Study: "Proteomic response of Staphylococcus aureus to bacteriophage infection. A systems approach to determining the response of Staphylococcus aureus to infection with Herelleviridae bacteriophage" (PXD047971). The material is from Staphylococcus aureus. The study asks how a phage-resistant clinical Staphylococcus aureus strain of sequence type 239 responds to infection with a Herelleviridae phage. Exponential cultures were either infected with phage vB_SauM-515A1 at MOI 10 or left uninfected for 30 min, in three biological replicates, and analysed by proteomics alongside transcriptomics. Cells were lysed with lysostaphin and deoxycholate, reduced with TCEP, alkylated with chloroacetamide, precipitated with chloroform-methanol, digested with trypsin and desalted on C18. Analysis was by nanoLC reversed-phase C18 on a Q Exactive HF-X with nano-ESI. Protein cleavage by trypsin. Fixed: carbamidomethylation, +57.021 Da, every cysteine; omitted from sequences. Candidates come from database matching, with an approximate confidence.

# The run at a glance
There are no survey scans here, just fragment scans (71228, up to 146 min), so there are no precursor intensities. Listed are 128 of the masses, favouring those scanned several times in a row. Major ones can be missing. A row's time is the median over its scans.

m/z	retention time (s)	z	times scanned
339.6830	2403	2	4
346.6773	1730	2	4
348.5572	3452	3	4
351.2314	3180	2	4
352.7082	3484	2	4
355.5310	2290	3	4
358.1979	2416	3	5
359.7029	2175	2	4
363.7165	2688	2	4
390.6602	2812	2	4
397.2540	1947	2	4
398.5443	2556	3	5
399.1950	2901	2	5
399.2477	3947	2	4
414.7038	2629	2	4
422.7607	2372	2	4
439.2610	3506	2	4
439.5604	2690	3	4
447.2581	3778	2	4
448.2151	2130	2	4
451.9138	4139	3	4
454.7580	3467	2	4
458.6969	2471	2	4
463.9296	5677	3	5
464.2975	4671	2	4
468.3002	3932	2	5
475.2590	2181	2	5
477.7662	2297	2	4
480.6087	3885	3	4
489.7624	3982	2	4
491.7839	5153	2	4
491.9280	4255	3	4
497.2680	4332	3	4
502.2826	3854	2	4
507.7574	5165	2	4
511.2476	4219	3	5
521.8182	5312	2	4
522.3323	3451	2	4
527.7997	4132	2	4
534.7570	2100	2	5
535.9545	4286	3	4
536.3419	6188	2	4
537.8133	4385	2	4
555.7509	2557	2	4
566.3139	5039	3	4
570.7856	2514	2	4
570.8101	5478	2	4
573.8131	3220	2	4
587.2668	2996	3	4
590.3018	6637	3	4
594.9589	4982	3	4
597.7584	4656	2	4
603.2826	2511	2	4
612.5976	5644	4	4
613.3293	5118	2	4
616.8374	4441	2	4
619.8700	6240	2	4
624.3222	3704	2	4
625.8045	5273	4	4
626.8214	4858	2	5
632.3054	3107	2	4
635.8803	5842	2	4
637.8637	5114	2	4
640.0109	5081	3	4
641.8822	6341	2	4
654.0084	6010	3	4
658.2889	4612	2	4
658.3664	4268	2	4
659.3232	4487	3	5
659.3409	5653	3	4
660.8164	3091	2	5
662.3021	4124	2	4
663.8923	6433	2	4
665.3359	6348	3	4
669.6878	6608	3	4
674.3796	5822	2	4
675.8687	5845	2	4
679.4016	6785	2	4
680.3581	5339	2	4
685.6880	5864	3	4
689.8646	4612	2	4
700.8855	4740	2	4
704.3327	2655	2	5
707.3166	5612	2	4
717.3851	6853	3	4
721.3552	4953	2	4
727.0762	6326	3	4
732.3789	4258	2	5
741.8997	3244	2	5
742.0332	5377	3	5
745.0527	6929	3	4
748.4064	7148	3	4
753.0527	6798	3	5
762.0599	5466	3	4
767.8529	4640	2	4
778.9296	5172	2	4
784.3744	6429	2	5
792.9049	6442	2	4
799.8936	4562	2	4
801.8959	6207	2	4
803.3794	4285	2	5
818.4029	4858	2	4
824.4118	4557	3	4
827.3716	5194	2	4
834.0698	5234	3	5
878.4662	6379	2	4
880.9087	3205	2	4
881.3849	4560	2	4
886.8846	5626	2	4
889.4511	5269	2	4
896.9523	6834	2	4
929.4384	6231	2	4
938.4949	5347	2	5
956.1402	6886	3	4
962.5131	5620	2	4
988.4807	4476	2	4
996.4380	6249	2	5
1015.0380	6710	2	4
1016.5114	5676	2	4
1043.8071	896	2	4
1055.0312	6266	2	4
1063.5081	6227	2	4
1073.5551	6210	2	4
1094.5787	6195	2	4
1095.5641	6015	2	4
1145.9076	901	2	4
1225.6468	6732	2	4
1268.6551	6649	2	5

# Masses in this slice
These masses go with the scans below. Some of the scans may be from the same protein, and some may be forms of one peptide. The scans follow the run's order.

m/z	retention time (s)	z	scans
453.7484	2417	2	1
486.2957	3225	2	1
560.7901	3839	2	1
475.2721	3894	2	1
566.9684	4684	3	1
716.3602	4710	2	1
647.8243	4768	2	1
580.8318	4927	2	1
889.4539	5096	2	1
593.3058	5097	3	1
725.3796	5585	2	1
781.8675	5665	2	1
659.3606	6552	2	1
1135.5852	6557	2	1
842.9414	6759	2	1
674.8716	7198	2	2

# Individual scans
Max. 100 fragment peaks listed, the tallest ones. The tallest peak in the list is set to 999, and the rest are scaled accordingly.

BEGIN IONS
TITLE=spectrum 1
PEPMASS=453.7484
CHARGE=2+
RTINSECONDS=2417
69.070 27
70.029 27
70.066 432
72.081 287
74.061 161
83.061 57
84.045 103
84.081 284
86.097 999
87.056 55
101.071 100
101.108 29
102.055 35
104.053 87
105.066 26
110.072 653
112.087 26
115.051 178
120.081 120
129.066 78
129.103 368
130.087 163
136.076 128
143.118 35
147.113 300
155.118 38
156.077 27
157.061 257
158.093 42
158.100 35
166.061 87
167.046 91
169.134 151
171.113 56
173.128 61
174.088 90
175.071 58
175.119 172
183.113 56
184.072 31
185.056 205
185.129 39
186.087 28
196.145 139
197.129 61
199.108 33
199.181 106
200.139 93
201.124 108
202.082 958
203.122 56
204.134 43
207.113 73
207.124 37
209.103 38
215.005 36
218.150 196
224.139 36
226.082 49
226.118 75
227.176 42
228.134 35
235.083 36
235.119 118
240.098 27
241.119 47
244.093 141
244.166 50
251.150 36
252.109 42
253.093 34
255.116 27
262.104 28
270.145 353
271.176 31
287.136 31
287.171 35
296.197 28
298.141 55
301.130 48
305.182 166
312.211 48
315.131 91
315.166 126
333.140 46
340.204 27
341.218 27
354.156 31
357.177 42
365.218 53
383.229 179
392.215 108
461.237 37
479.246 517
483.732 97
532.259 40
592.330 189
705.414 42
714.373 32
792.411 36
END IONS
Fragment annotation:
147.113 → y1
218.150 → y2
305.182 → y3
392.215 → y4
479.246 → y5
592.330 → y6
705.414 → y7
202.082 → b2
315.166 → b3
129.103 → y1-H2O
130.087 → y1-NH3
200.139 → y2-H2O
201.124 → y2-NH3
461.237 → y5-H2O
184.072 → b2-H2O
185.056 → b2-NH3
298.141 → b3-NH3
174.088 → a2
287.171 → a3
244.093 → int SSS-H2O
262.104 → int SSS
333.140 → int SSSA
341.218 → int NLI
84.081 → imm K-NH3
86.097 → imm L/I
87.056 → imm N
101.108 → imm K
Potential peptides: {"SNLISSSAK": 0.99}
Protein: nitrate reductase (quinone) (narZ, A0AA40JMV9)

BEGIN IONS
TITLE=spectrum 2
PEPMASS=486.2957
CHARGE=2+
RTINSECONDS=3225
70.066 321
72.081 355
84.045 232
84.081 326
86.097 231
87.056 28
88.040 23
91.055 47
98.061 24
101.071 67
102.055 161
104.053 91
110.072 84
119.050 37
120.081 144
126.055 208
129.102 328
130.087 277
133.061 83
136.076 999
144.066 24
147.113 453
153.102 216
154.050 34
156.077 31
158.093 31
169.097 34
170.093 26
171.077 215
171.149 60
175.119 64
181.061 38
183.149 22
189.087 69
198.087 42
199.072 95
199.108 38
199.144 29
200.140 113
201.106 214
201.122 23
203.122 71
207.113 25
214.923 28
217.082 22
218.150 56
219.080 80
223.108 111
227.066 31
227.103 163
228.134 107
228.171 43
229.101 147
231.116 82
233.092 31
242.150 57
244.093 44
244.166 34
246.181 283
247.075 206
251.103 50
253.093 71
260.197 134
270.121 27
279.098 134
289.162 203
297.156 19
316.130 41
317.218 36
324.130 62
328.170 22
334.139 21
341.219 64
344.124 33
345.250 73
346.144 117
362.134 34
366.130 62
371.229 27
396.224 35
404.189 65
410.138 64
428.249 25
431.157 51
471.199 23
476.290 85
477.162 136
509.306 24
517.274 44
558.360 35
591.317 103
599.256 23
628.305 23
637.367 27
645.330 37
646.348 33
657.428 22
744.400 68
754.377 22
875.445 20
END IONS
Fragment annotation:
147.113 → y1
218.150 → y2
317.218 → y3
558.360 → y5
657.428 → y6
129.102 → y1-H2O
130.087 → y1-NH3
200.140 → y2-H2O
201.122 → y2-NH3
428.249 → y4-NH3
198.087 → b2-H2O
199.072 → b2-NH3
297.156 → b3-H2O
396.224 → b4-H2O
509.306 → b5-H2O
637.367 → b6-H2O
101.071 → a1
72.081 → imm V
84.045 → imm Q-NH3
84.081 → imm K-NH3
86.097 → imm L/I
Potential peptides: {"QSVVIQVAK": 0.80}
Protein: nitrate reductase (quinone) (narZ, A0AA40JMV9), if the peptide is right

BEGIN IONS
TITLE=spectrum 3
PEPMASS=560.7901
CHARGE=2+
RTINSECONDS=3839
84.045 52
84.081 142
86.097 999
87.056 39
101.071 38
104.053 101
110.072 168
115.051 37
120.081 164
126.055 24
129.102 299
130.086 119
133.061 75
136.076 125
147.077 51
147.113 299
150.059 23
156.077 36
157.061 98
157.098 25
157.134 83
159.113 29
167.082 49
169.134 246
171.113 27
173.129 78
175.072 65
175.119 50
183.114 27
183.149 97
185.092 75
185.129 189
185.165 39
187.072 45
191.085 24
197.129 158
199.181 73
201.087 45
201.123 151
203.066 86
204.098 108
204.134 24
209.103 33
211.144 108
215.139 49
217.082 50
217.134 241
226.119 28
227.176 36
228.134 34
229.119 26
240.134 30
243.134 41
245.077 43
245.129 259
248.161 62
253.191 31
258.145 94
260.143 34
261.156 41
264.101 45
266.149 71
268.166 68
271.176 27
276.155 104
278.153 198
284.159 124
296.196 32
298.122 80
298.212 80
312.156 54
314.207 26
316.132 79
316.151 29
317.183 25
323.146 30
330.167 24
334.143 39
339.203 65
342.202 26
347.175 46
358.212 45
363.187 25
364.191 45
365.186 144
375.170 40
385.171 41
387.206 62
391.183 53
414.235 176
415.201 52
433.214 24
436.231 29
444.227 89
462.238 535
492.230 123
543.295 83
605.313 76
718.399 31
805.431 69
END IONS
Fragment annotation:
147.113 → y1
276.155 → y2
391.183 → y3
492.230 → y4
605.313 → y5
718.399 → y6
805.431 → y7
203.066 → b2
316.151 → b3
129.102 → y1-H2O
130.086 → y1-NH3
258.145 → y2-H2O
385.171 → b4-H2O
175.072 → a2
296.196 → int ISL-H2O
312.156 → int ITD-H2O
314.207 → int ISL
330.167 → int ITD
84.045 → imm E-H2O
84.081 → imm K-NH3
86.097 → imm L/I
Potential peptides: {"SDISLITDEK": 0.99}
Protein: LysR family transcriptional regulator (gltR, A0A380DJS0)

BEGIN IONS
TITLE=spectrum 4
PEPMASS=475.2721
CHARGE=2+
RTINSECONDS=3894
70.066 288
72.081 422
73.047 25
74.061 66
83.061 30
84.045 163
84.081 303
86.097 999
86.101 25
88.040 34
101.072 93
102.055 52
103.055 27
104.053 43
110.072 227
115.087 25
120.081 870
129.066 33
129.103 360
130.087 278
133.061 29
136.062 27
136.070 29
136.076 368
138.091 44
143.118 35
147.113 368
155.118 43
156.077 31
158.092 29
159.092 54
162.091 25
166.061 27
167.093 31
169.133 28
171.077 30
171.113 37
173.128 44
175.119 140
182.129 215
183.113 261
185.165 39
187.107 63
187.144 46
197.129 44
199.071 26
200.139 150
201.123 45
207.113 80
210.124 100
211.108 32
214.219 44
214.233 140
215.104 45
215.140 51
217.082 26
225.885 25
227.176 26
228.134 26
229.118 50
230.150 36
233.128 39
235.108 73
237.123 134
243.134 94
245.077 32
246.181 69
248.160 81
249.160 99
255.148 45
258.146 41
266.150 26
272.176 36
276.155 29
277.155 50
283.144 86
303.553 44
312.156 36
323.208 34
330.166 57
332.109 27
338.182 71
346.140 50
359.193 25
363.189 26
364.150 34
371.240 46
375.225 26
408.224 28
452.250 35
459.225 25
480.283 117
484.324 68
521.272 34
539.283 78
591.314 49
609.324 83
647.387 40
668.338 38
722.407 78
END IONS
Fragment annotation:
147.113 → y1
246.181 → y2
480.283 → y4
609.324 → y5
722.407 → y6
228.134 → b2
129.103 → y1-H2O
130.087 → y1-NH3
591.314 → y5-H2O
210.124 → b2-H2O
211.108 → b2-NH3
323.208 → b3-H2O
452.250 → b4-H2O
539.283 → b5-H2O
101.072 → a1
200.139 → a2
199.071 → int ES-H2O
207.113 → int SF-CO
215.140 → int LE-CO
217.082 → int ES
235.108 → int SF
243.134 → int LE
312.156 → int LES-H2O
330.166 → int LES
346.140 → int ESF-H2O
364.150 → int ESF
72.081 → imm V
84.045 → imm E-H2O
84.081 → imm K-NH3
86.097 → imm L/I
102.055 → imm E
120.081 → imm F
Potential peptides: {"QVLESFVK": 0.85}
Protein: LysR family transcriptional regulator (gltR, A0A380DJS0)

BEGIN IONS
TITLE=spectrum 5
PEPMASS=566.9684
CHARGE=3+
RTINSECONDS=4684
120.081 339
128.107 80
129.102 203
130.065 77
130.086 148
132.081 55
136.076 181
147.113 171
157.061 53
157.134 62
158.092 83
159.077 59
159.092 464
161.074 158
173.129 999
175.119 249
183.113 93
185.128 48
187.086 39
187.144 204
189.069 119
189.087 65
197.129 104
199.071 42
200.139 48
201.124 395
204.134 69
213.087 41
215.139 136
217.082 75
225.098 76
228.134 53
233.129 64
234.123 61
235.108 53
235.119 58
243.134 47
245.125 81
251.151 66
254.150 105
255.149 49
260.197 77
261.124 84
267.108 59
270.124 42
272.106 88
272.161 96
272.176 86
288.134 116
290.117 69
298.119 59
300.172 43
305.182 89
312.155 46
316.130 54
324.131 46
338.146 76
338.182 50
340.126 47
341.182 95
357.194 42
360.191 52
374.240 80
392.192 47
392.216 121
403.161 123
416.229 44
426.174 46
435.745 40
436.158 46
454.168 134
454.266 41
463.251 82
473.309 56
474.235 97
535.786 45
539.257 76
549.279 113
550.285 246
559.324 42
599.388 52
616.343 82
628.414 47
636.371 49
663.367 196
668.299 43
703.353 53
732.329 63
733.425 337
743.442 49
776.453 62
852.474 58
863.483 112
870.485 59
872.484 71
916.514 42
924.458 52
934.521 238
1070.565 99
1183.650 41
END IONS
Fragment annotation:
147.113 → y1
260.197 → y2
374.240 → y3
473.309 → y4
636.371 → y5
733.425 → y6
870.485 → y7
435.745 → y7 2+
1070.565 → y9
535.786 → y9 2+
1183.650 → y10
201.124 → b2
129.102 → y1-H2O
130.086 → y1-NH3
183.113 → b2-H2O
312.155 → b3-H2O
173.129 → a2
338.146 → int AEH
360.191 → int PYV
403.161 → int SEW
474.235 → int PYVN
136.076 → imm Y
159.092 → imm W
Potential peptides: {"ISEWLAEHPYVNLK": 0.99}
Protein: LysR family transcriptional regulator (gltR, A0A380DJS0)

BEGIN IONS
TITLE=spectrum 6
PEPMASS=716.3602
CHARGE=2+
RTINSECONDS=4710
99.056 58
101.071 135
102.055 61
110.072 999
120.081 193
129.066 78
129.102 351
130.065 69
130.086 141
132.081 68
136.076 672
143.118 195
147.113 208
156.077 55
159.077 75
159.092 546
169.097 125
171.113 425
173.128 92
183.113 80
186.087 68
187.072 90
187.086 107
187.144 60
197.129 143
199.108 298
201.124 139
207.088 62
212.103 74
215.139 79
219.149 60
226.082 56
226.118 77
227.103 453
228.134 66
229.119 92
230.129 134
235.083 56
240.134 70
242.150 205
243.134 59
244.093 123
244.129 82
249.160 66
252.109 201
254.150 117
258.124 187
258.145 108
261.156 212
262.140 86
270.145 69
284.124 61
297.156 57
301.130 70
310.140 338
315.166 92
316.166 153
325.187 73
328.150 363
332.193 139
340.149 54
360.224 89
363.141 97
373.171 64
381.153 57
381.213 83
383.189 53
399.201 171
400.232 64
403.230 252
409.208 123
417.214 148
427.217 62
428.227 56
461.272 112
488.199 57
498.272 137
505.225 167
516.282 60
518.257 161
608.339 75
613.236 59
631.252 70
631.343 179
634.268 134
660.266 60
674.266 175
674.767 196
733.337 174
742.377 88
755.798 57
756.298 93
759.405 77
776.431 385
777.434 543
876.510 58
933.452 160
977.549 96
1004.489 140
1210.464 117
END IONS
Fragment annotation:
147.113 → y1
262.140 → y2
505.225 → y4
634.268 → y5
733.337 → y6
933.452 → y8
1004.489 → y9
171.113 → b2
242.150 → b3
428.227 → b4
129.102 → y1-H2O
130.086 → y1-NH3
244.129 → y2-H2O
373.171 → y3-H2O
488.199 → y4-NH3
143.118 → a2
400.232 → a4
102.055 → imm E
159.092 → imm W
Potential peptides: {"VAAWASIVENEDK": 0.99}
Protein: nitrate reductase (quinone) (narZ, A0AA40JMV9)
Probably co-isolated: GGLPETVPAFTVNK, charge 2, m/z 715.39; its peaks: b3 228.134, y2 261.156, b4 325.187, y3 360.224, y4 461.272, y5 608.339, y7 776.431

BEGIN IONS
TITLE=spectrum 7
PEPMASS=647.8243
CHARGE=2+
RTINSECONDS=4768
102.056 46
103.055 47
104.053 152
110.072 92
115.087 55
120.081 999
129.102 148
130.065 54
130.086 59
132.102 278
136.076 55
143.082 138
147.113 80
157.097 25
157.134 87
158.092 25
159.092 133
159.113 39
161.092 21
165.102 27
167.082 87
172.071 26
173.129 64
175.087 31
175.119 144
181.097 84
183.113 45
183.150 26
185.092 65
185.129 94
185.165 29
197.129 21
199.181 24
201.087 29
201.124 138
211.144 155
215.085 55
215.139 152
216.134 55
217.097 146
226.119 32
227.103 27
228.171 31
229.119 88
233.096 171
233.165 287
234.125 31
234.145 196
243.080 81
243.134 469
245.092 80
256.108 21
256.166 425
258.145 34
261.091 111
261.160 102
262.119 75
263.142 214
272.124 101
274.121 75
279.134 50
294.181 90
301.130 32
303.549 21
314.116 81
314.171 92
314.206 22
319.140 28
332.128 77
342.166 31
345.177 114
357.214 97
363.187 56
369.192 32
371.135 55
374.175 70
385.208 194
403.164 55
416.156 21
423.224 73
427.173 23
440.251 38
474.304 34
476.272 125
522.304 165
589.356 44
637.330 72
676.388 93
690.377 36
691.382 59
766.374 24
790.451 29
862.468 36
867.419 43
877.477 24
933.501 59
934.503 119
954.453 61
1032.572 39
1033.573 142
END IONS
Fragment annotation:
147.113 → y1
234.145 → y2
363.187 → y3
476.272 → y4
589.356 → y5
676.388 → y6
862.468 → y7
262.119 → b2
319.140 → b3
129.102 → y1-H2O
130.086 → y1-NH3
216.134 → y2-H2O
345.177 → y3-H2O
423.224 → y7-NH3 2+
245.092 → b2-NH3
301.130 → b3-H2O
416.156 → b4-NH3
234.125 → a2
314.206 → int SIL
102.056 → imm E
120.081 → imm F
159.092 → imm W
Potential peptides: {"FNGNWSILESK": 0.99}
Protein: nitrate reductase (quinone) (narZ, A0AA40JMV9)
Probably co-isolated: FIVGSVSESIVR, charge 2, m/z 646.86; its peaks: y1 175.119, b2 261.160, y4 474.304, y6 690.377, y9 933.501, y10 1032.572

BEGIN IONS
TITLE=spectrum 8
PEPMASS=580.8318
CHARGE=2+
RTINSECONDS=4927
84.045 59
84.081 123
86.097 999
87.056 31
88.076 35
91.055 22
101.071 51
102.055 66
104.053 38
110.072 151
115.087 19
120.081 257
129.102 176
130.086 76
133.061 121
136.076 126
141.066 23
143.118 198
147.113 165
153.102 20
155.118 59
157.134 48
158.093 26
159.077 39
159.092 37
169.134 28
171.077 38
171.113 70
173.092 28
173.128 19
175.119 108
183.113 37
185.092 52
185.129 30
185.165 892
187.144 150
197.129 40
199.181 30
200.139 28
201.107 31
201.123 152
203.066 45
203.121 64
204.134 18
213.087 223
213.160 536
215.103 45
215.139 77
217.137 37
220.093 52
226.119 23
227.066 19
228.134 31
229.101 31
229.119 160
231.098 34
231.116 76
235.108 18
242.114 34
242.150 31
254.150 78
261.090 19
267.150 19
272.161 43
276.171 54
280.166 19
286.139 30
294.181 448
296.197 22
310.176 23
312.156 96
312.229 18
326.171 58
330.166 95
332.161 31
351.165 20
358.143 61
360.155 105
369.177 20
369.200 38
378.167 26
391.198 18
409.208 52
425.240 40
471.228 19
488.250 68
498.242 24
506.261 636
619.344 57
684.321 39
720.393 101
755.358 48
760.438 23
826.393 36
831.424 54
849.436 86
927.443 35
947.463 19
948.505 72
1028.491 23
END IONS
Fragment annotation:
147.113 → y1
294.181 → y2
409.208 → y3
506.261 → y4
619.344 → y5
310.176 → y5 2+
720.393 → y6
849.436 → y7
948.505 → y8
213.160 → b2
312.229 → b3
129.102 → y1-H2O
130.086 → y1-NH3
276.171 → y2-H2O
391.198 → y3-H2O
488.250 → y4-H2O
831.424 → y7-H2O
185.165 → a2
185.092 → int PD-CO
187.144 → int TL-CO
197.129 → int TL-H2O
201.123 → int VE-CO
213.087 → int PD
215.139 → int TL
229.119 → int VE
231.098 → int ET
312.156 → int VET-H2O
326.171 → int LPD
330.166 → int VET
360.155 → int PDF
84.045 → imm E-H2O
84.081 → imm K-NH3
86.097 → imm L/I
102.055 → imm E
120.081 → imm F
Potential peptides: {"VLVETLPDFK": 0.99}
Protein: UDP-N-acetylglucosamine--peptide N-acetylglucosaminyltransferase stabilizing protein GtfB (gtfB, A0AA40MHW9)
Probably co-isolated: GITITSAATTAAWEGHR, charge 3, m/z 581.63; its peaks: b2 171.113, y1 175.119, b3 272.161, y3 369.200, y4 498.242, y5 684.321, y6 755.358, y7 826.393, y8 927.443, y9 1028.491

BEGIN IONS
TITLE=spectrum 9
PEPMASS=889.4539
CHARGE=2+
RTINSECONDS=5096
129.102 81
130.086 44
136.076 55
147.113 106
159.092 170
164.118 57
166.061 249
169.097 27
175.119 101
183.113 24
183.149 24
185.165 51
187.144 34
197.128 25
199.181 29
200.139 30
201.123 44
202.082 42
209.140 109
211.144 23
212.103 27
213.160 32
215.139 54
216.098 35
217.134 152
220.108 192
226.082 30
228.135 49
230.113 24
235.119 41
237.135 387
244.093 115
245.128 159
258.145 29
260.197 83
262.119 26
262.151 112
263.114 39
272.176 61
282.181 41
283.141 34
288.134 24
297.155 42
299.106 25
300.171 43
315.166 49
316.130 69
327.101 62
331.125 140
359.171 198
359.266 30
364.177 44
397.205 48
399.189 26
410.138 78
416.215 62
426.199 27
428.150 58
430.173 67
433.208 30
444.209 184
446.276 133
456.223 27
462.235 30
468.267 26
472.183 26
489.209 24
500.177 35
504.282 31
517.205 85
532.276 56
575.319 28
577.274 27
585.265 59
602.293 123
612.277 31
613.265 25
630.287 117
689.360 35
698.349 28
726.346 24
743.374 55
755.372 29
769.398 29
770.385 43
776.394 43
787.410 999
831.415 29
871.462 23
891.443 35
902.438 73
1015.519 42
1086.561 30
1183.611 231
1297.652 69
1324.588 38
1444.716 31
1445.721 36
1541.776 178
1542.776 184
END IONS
Fragment annotation:
175.119 → y1
262.151 → y2
577.274 → y4
787.410 → y6
902.438 → y7
1015.519 → y8
1086.561 → y9
1183.611 → y10
1297.652 → y11
1444.716 → y12
1541.776 → y13
237.135 → b2
769.398 → y6-H2O
770.385 → y6-NH3
831.415 → y14-NH3 2+
209.140 → a2
282.181 → int PAI
283.141 → int NPA
359.171 → int PFN
397.205 → int PAID
456.223 → int PFNP
159.092 → imm W
1445.721 → y12 M+1
1542.776 → y13 M+1
Potential peptides: {"VHPFNPAIDPLWESR": 0.99}
Protein: nitrate reductase (quinone) (narZ, A0AA40JMV9)

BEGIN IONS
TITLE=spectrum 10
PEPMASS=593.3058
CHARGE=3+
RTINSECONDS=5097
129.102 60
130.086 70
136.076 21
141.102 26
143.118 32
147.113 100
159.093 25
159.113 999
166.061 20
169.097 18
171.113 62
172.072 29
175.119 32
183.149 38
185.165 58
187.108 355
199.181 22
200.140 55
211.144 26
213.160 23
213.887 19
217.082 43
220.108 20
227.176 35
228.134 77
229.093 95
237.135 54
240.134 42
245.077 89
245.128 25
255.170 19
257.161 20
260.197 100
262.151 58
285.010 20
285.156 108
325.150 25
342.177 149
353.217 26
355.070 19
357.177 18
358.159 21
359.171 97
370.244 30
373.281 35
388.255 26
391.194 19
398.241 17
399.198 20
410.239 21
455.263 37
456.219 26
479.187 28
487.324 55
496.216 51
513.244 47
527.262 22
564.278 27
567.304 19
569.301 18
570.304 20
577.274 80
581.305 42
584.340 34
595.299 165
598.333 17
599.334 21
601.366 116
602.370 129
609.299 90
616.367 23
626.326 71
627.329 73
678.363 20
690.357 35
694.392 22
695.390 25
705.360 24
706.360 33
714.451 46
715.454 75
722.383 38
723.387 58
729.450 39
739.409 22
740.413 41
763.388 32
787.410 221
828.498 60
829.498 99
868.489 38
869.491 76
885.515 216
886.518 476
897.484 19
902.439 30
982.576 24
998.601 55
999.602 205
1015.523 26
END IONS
Same neutral mass as scan 9, in a different charge state and at about the same time. Recurring here: that scan's b2, y1, y2, y4, y6, y7 and y8.
Fragment annotation:
175.119 → y1
262.151 → y2
391.194 → y3
577.274 → y4
690.357 → y5
787.410 → y6
902.439 → y7
1015.523 → y8
237.135 → b2
595.299 → b5
763.388 → b7
567.304 → a5
159.093 → imm W
Potential peptides: {"VHPFNPAIDPLWESR": 0.90}
Protein: nitrate reductase (quinone) (narZ, A0AA40JMV9)

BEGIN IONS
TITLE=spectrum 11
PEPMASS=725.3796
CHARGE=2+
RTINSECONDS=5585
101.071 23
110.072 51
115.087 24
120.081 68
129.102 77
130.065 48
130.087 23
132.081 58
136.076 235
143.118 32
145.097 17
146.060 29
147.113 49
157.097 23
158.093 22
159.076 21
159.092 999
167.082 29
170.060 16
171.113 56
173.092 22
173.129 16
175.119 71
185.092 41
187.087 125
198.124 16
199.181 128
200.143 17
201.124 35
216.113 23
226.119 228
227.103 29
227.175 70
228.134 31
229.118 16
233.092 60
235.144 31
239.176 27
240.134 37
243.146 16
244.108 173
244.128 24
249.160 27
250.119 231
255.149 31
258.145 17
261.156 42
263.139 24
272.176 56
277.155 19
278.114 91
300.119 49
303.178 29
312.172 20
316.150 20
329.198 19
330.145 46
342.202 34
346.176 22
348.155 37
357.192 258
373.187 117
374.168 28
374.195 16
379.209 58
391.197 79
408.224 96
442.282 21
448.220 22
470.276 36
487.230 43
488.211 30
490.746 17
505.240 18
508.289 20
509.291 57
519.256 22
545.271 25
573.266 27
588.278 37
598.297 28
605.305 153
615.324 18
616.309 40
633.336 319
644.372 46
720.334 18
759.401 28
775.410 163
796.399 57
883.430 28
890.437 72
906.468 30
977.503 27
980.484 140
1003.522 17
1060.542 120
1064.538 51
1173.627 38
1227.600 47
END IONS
Fragment annotation:
147.113 → y1
261.156 → y2
408.224 → y3
633.336 → y5
796.399 → y6
883.430 → y7
980.484 → y8
490.746 → y8 2+
171.113 → b2
357.192 → b3
470.276 → b4
129.102 → y1-H2O
130.087 → y1-NH3
243.146 → y2-H2O
244.128 → y2-NH3
391.197 → y3-NH3
519.256 → y4-NH3
616.309 → y5-NH3
143.118 → a2
329.198 → a3
442.282 → a4
157.097 → int PS-CO
167.082 → int PS-H2O
185.092 → int PS
198.124 → int PQ-CO
216.113 → int GW-CO
226.119 → int PQ
244.108 → int GW
330.145 → int PSY-H2O
348.155 → int PSY
373.187 → int PQF
487.230 → int PQFN
573.266 → int PSYPQ
720.334 → int PSYPQF
101.071 → imm Q
120.081 → imm F
136.076 → imm Y
159.092 → imm W
Potential peptides: {"LGWLPSYPQFNK": 0.99}
Protein: nitrate reductase (quinone) (narZ, A0AA40JMV9)

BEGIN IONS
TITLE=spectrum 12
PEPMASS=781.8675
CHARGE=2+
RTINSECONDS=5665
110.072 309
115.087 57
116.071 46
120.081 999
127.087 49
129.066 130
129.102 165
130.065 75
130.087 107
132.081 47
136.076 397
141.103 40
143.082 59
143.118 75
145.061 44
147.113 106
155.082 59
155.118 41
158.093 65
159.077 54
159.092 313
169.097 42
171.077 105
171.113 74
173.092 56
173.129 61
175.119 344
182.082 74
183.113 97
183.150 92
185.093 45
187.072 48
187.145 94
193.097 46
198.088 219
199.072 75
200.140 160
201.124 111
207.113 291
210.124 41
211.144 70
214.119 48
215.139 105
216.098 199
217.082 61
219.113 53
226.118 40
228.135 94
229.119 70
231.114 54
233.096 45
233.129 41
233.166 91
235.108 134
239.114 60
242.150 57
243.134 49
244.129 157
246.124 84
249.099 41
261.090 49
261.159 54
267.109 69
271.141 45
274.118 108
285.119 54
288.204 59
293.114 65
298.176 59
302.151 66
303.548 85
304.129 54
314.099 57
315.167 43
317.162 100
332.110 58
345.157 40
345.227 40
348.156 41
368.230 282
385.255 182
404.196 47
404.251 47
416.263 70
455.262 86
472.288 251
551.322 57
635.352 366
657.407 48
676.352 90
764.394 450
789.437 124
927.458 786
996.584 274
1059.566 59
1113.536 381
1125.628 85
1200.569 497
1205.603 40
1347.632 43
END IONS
Fragment annotation:
175.119 → y1
288.204 → y2
385.255 → y3
472.288 → y4
635.352 → y5
764.394 → y6
927.458 → y7
1113.536 → y8
1200.569 → y9
1347.632 → y10
129.066 → b2
216.098 → b3
158.093 → y1-NH3
368.230 → y3-NH3
455.262 → y4-NH3
198.088 → b3-H2O
345.157 → b4-H2O
159.077 → int AS
183.150 → int PL-CO
185.093 → int SP
207.113 → int SF-CO
211.144 → int PL
235.108 → int SF
246.124 → int SW-CO
274.118 → int SW
293.114 → int YE
298.176 → int SPL
348.156 → int YSP
120.081 → imm F
136.076 → imm Y
159.092 → imm W
Potential peptides: {"GASFSWYEYSPLR": 0.99}
Protein: nitrate reductase (quinone) (narZ, A0AA40JMV9)

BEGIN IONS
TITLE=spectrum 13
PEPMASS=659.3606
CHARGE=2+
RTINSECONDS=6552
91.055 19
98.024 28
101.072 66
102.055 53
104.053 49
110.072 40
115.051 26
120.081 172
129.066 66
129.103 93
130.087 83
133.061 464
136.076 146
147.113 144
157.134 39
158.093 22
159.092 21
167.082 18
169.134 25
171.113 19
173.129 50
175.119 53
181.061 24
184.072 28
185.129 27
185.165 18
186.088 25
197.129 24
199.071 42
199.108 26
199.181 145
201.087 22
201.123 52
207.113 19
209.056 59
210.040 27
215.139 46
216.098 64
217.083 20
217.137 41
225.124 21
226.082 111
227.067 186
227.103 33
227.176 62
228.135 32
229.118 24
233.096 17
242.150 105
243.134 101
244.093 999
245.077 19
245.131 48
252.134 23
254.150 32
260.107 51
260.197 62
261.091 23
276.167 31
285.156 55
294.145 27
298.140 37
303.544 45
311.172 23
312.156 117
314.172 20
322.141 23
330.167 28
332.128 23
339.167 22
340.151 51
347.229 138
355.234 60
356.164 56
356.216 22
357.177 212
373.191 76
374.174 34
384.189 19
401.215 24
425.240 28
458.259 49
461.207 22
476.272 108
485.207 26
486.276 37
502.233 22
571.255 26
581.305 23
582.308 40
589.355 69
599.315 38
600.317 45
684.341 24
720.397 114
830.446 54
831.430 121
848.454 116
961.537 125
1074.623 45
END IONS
Fragment annotation:
147.113 → y1
260.197 → y2
347.229 → y3
476.272 → y4
589.355 → y5
720.397 → y6
848.454 → y7
961.537 → y8
1074.623 → y9
244.093 → b2
357.177 → b3
129.103 → y1-H2O
130.087 → y1-NH3
458.259 → y4-H2O
830.446 → y7-H2O
831.430 → y7-NH3
226.082 → b2-H2O
227.067 → b2-NH3
339.167 → b3-H2O
340.151 → b3-NH3
216.098 → a2
173.129 → int SL-CO
199.071 → int ES-H2O
199.181 → int LI-CO
201.123 → int SL
215.139 → int LE-CO
217.083 → int ES
217.137 → int ML-CO
225.124 → int LE-H2O
227.176 → int LI
242.150 → int QL
243.134 → int LE
245.131 → int ML
260.107 → int QM
312.156 → int LES-H2O
330.167 → int LES
355.234 → int QLI
356.164 → int MLE-H2O
373.191 → int IQM
374.174 → int MLE
461.207 → int MLES
486.276 → int LIQM
502.233 → int QMLE
101.072 → imm Q
102.055 → imm E
104.053 → imm M
Potential peptides: {"DQLIQMLESLK": 0.99}
Protein: UDP-N-acetylglucosamine--peptide N-acetylglucosaminyltransferase stabilizing protein GtfB (gtfB, A0AA40MHW9)

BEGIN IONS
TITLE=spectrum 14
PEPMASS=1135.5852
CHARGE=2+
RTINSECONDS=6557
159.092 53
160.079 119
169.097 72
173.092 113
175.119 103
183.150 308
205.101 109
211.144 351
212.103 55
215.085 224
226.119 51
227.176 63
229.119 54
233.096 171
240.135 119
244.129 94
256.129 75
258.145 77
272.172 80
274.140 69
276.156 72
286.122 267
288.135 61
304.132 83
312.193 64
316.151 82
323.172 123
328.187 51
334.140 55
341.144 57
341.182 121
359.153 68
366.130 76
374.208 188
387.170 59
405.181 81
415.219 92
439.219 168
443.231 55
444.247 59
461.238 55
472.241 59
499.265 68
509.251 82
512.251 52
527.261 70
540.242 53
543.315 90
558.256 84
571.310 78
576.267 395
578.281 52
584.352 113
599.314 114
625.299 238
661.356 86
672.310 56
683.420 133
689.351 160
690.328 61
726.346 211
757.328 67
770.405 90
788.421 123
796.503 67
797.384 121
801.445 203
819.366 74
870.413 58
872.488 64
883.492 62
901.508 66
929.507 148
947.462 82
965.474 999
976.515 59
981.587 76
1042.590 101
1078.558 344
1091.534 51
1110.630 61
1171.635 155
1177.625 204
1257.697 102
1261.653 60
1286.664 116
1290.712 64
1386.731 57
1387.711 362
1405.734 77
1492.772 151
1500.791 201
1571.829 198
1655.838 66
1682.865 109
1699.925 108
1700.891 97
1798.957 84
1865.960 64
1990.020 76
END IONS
Fragment annotation:
276.156 → y2
439.219 → y3
625.299 → y4
726.346 → y5
797.384 → y6
965.474 → y8
1078.558 → y9
1177.625 → y10
1290.712 → y11
1405.734 → y12
1492.772 → y13
1655.838 → y14
1865.960 → y16
233.096 → b2
304.132 → b3
405.181 → b4
258.145 → y2-H2O
947.462 → y8-H2O
215.085 → b2-H2O
286.122 → b3-H2O
387.170 → b4-H2O
205.101 → a2
226.119 → int AAT-H2O
240.135 → int PAA
244.129 → int AAT
256.129 → int TAT-H2O
274.140 → int TAT
312.193 → int TPL
316.151 → int SDI
328.187 → int DIV
341.182 → int PAAT
366.130 → int YSD
374.208 → int PLY
415.219 → int SDIV
461.238 → int PLYS
527.261 → int PAATW
576.267 → int PLYSD
689.351 → int PLYSDI
690.328 → int PAATWY
159.092 → imm W
Potential peptides: {"MTATPLYSDIVLPAATWYEK": 0.90}
Protein: nitrate reductase (quinone) (narZ, A0AA40JMV9)

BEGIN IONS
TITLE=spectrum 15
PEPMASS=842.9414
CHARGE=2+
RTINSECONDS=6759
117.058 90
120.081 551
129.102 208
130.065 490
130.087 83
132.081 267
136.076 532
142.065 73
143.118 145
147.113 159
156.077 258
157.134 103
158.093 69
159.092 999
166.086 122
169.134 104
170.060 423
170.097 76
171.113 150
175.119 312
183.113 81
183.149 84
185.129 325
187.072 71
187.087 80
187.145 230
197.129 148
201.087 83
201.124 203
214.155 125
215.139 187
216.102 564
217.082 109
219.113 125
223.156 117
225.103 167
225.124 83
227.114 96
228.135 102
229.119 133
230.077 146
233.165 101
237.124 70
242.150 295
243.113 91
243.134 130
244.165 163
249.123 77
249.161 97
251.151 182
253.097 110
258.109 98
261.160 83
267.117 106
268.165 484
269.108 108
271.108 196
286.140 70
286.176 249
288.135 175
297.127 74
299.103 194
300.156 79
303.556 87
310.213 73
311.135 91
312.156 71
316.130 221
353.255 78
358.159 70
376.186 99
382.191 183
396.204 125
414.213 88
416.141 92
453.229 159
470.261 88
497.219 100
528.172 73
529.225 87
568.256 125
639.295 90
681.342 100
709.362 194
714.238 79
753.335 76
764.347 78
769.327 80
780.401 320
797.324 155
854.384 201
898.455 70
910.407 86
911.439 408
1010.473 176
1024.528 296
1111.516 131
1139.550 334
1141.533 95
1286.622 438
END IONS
Fragment annotation:
175.119 → y1
709.362 → y6
780.401 → y7
911.439 → y8
1024.528 → y9
1139.550 → y10
1286.622 → y11
185.129 → b2
286.176 → b3
158.093 → y1-NH3
382.191 → y7-NH3 2+
268.165 → b3-H2O
157.134 → a2
376.186 → int IFD
120.081 → imm F
136.076 → imm Y
Potential peptides: {"IATIFDLMASQYGVR": 0.99}
Protein: nitrate reductase (quinone) (narZ, A0AA40JMV9)

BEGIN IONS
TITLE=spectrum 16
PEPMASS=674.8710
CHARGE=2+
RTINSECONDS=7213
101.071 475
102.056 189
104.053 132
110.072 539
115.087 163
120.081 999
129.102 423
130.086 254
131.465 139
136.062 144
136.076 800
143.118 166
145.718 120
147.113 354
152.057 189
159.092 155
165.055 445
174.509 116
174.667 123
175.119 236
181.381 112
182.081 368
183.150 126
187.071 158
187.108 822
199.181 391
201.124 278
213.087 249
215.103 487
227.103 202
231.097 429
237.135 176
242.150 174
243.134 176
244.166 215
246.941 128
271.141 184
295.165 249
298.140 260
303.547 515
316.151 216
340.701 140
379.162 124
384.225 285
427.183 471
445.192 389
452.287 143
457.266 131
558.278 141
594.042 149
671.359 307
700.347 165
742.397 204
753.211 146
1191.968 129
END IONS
Fragment annotation:
182.081 → y1
295.165 → y2
215.103 → b2
316.151 → b3
445.192 → b4
558.278 → b5
671.359 → b6
742.397 → b7
298.140 → b3-H2O
427.183 → b4-H2O
187.108 → a2
271.141 → int AAQ
384.225 → int IAAQ
457.266 → int TEII
101.071 → imm Q
102.056 → imm E
136.076 → imm Y
Potential peptides: {"DVTEIIAAQLLY": 0.99}
Protein: nitrate reductase (quinone) (narZ, A0AA40JMV9)

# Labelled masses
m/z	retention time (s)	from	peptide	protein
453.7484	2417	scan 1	SNLISSSAK	narZ
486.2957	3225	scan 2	QSVVIQVAK (uncertain)	narZ, if the peptide is right
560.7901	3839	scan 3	SDISLITDEK	gltR
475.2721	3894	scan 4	QVLESFVK	gltR
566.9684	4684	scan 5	ISEWLAEHPYVNLK	gltR
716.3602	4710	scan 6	VAAWASIVENEDK	narZ
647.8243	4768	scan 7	FNGNWSILESK	narZ
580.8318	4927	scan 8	VLVETLPDFK	gtfB
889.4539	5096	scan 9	VHPFNPAIDPLWESR	narZ
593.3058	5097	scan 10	VHPFNPAIDPLWESR	narZ
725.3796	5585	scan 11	LGWLPSYPQFNK	narZ
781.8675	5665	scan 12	GASFSWYEYSPLR	narZ
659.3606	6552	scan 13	DQLIQMLESLK	gtfB
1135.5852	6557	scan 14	MTATPLYSDIVLPAATWYEK	narZ
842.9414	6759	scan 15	IATIFDLMASQYGVR	narZ
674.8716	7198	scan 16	DVTEIIAAQLLY	narZ

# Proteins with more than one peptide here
- Scans 1, 6, 7, 9, 10, 11, 12, 14, 15 and 16: 9 peptides of nitrate reductase (quinone) (narZ, A0AA40JMV9). These scans cover residues 15-25, 93-105, 131-143, 163-174, 457-471, 640-651, 706-714, 763-782 and 794-808 of its 1229 residues. Scan 2 may belong here too.
- Scans 3, 4 and 5: 3 peptides of LysR family transcriptional regulator (gltR, A0A380DJS0). These scans cover residues 123-136, 155-164 and 289-296 of its 300 residues.
- Scans 8 and 13: 2 peptides of UDP-N-acetylglucosamine--peptide N-acetylglucosaminyltransferase stabilizing protein GtfB (gtfB, A0AA40MHW9). These scans cover residues 302-311 and 408-418 of its 452 residues.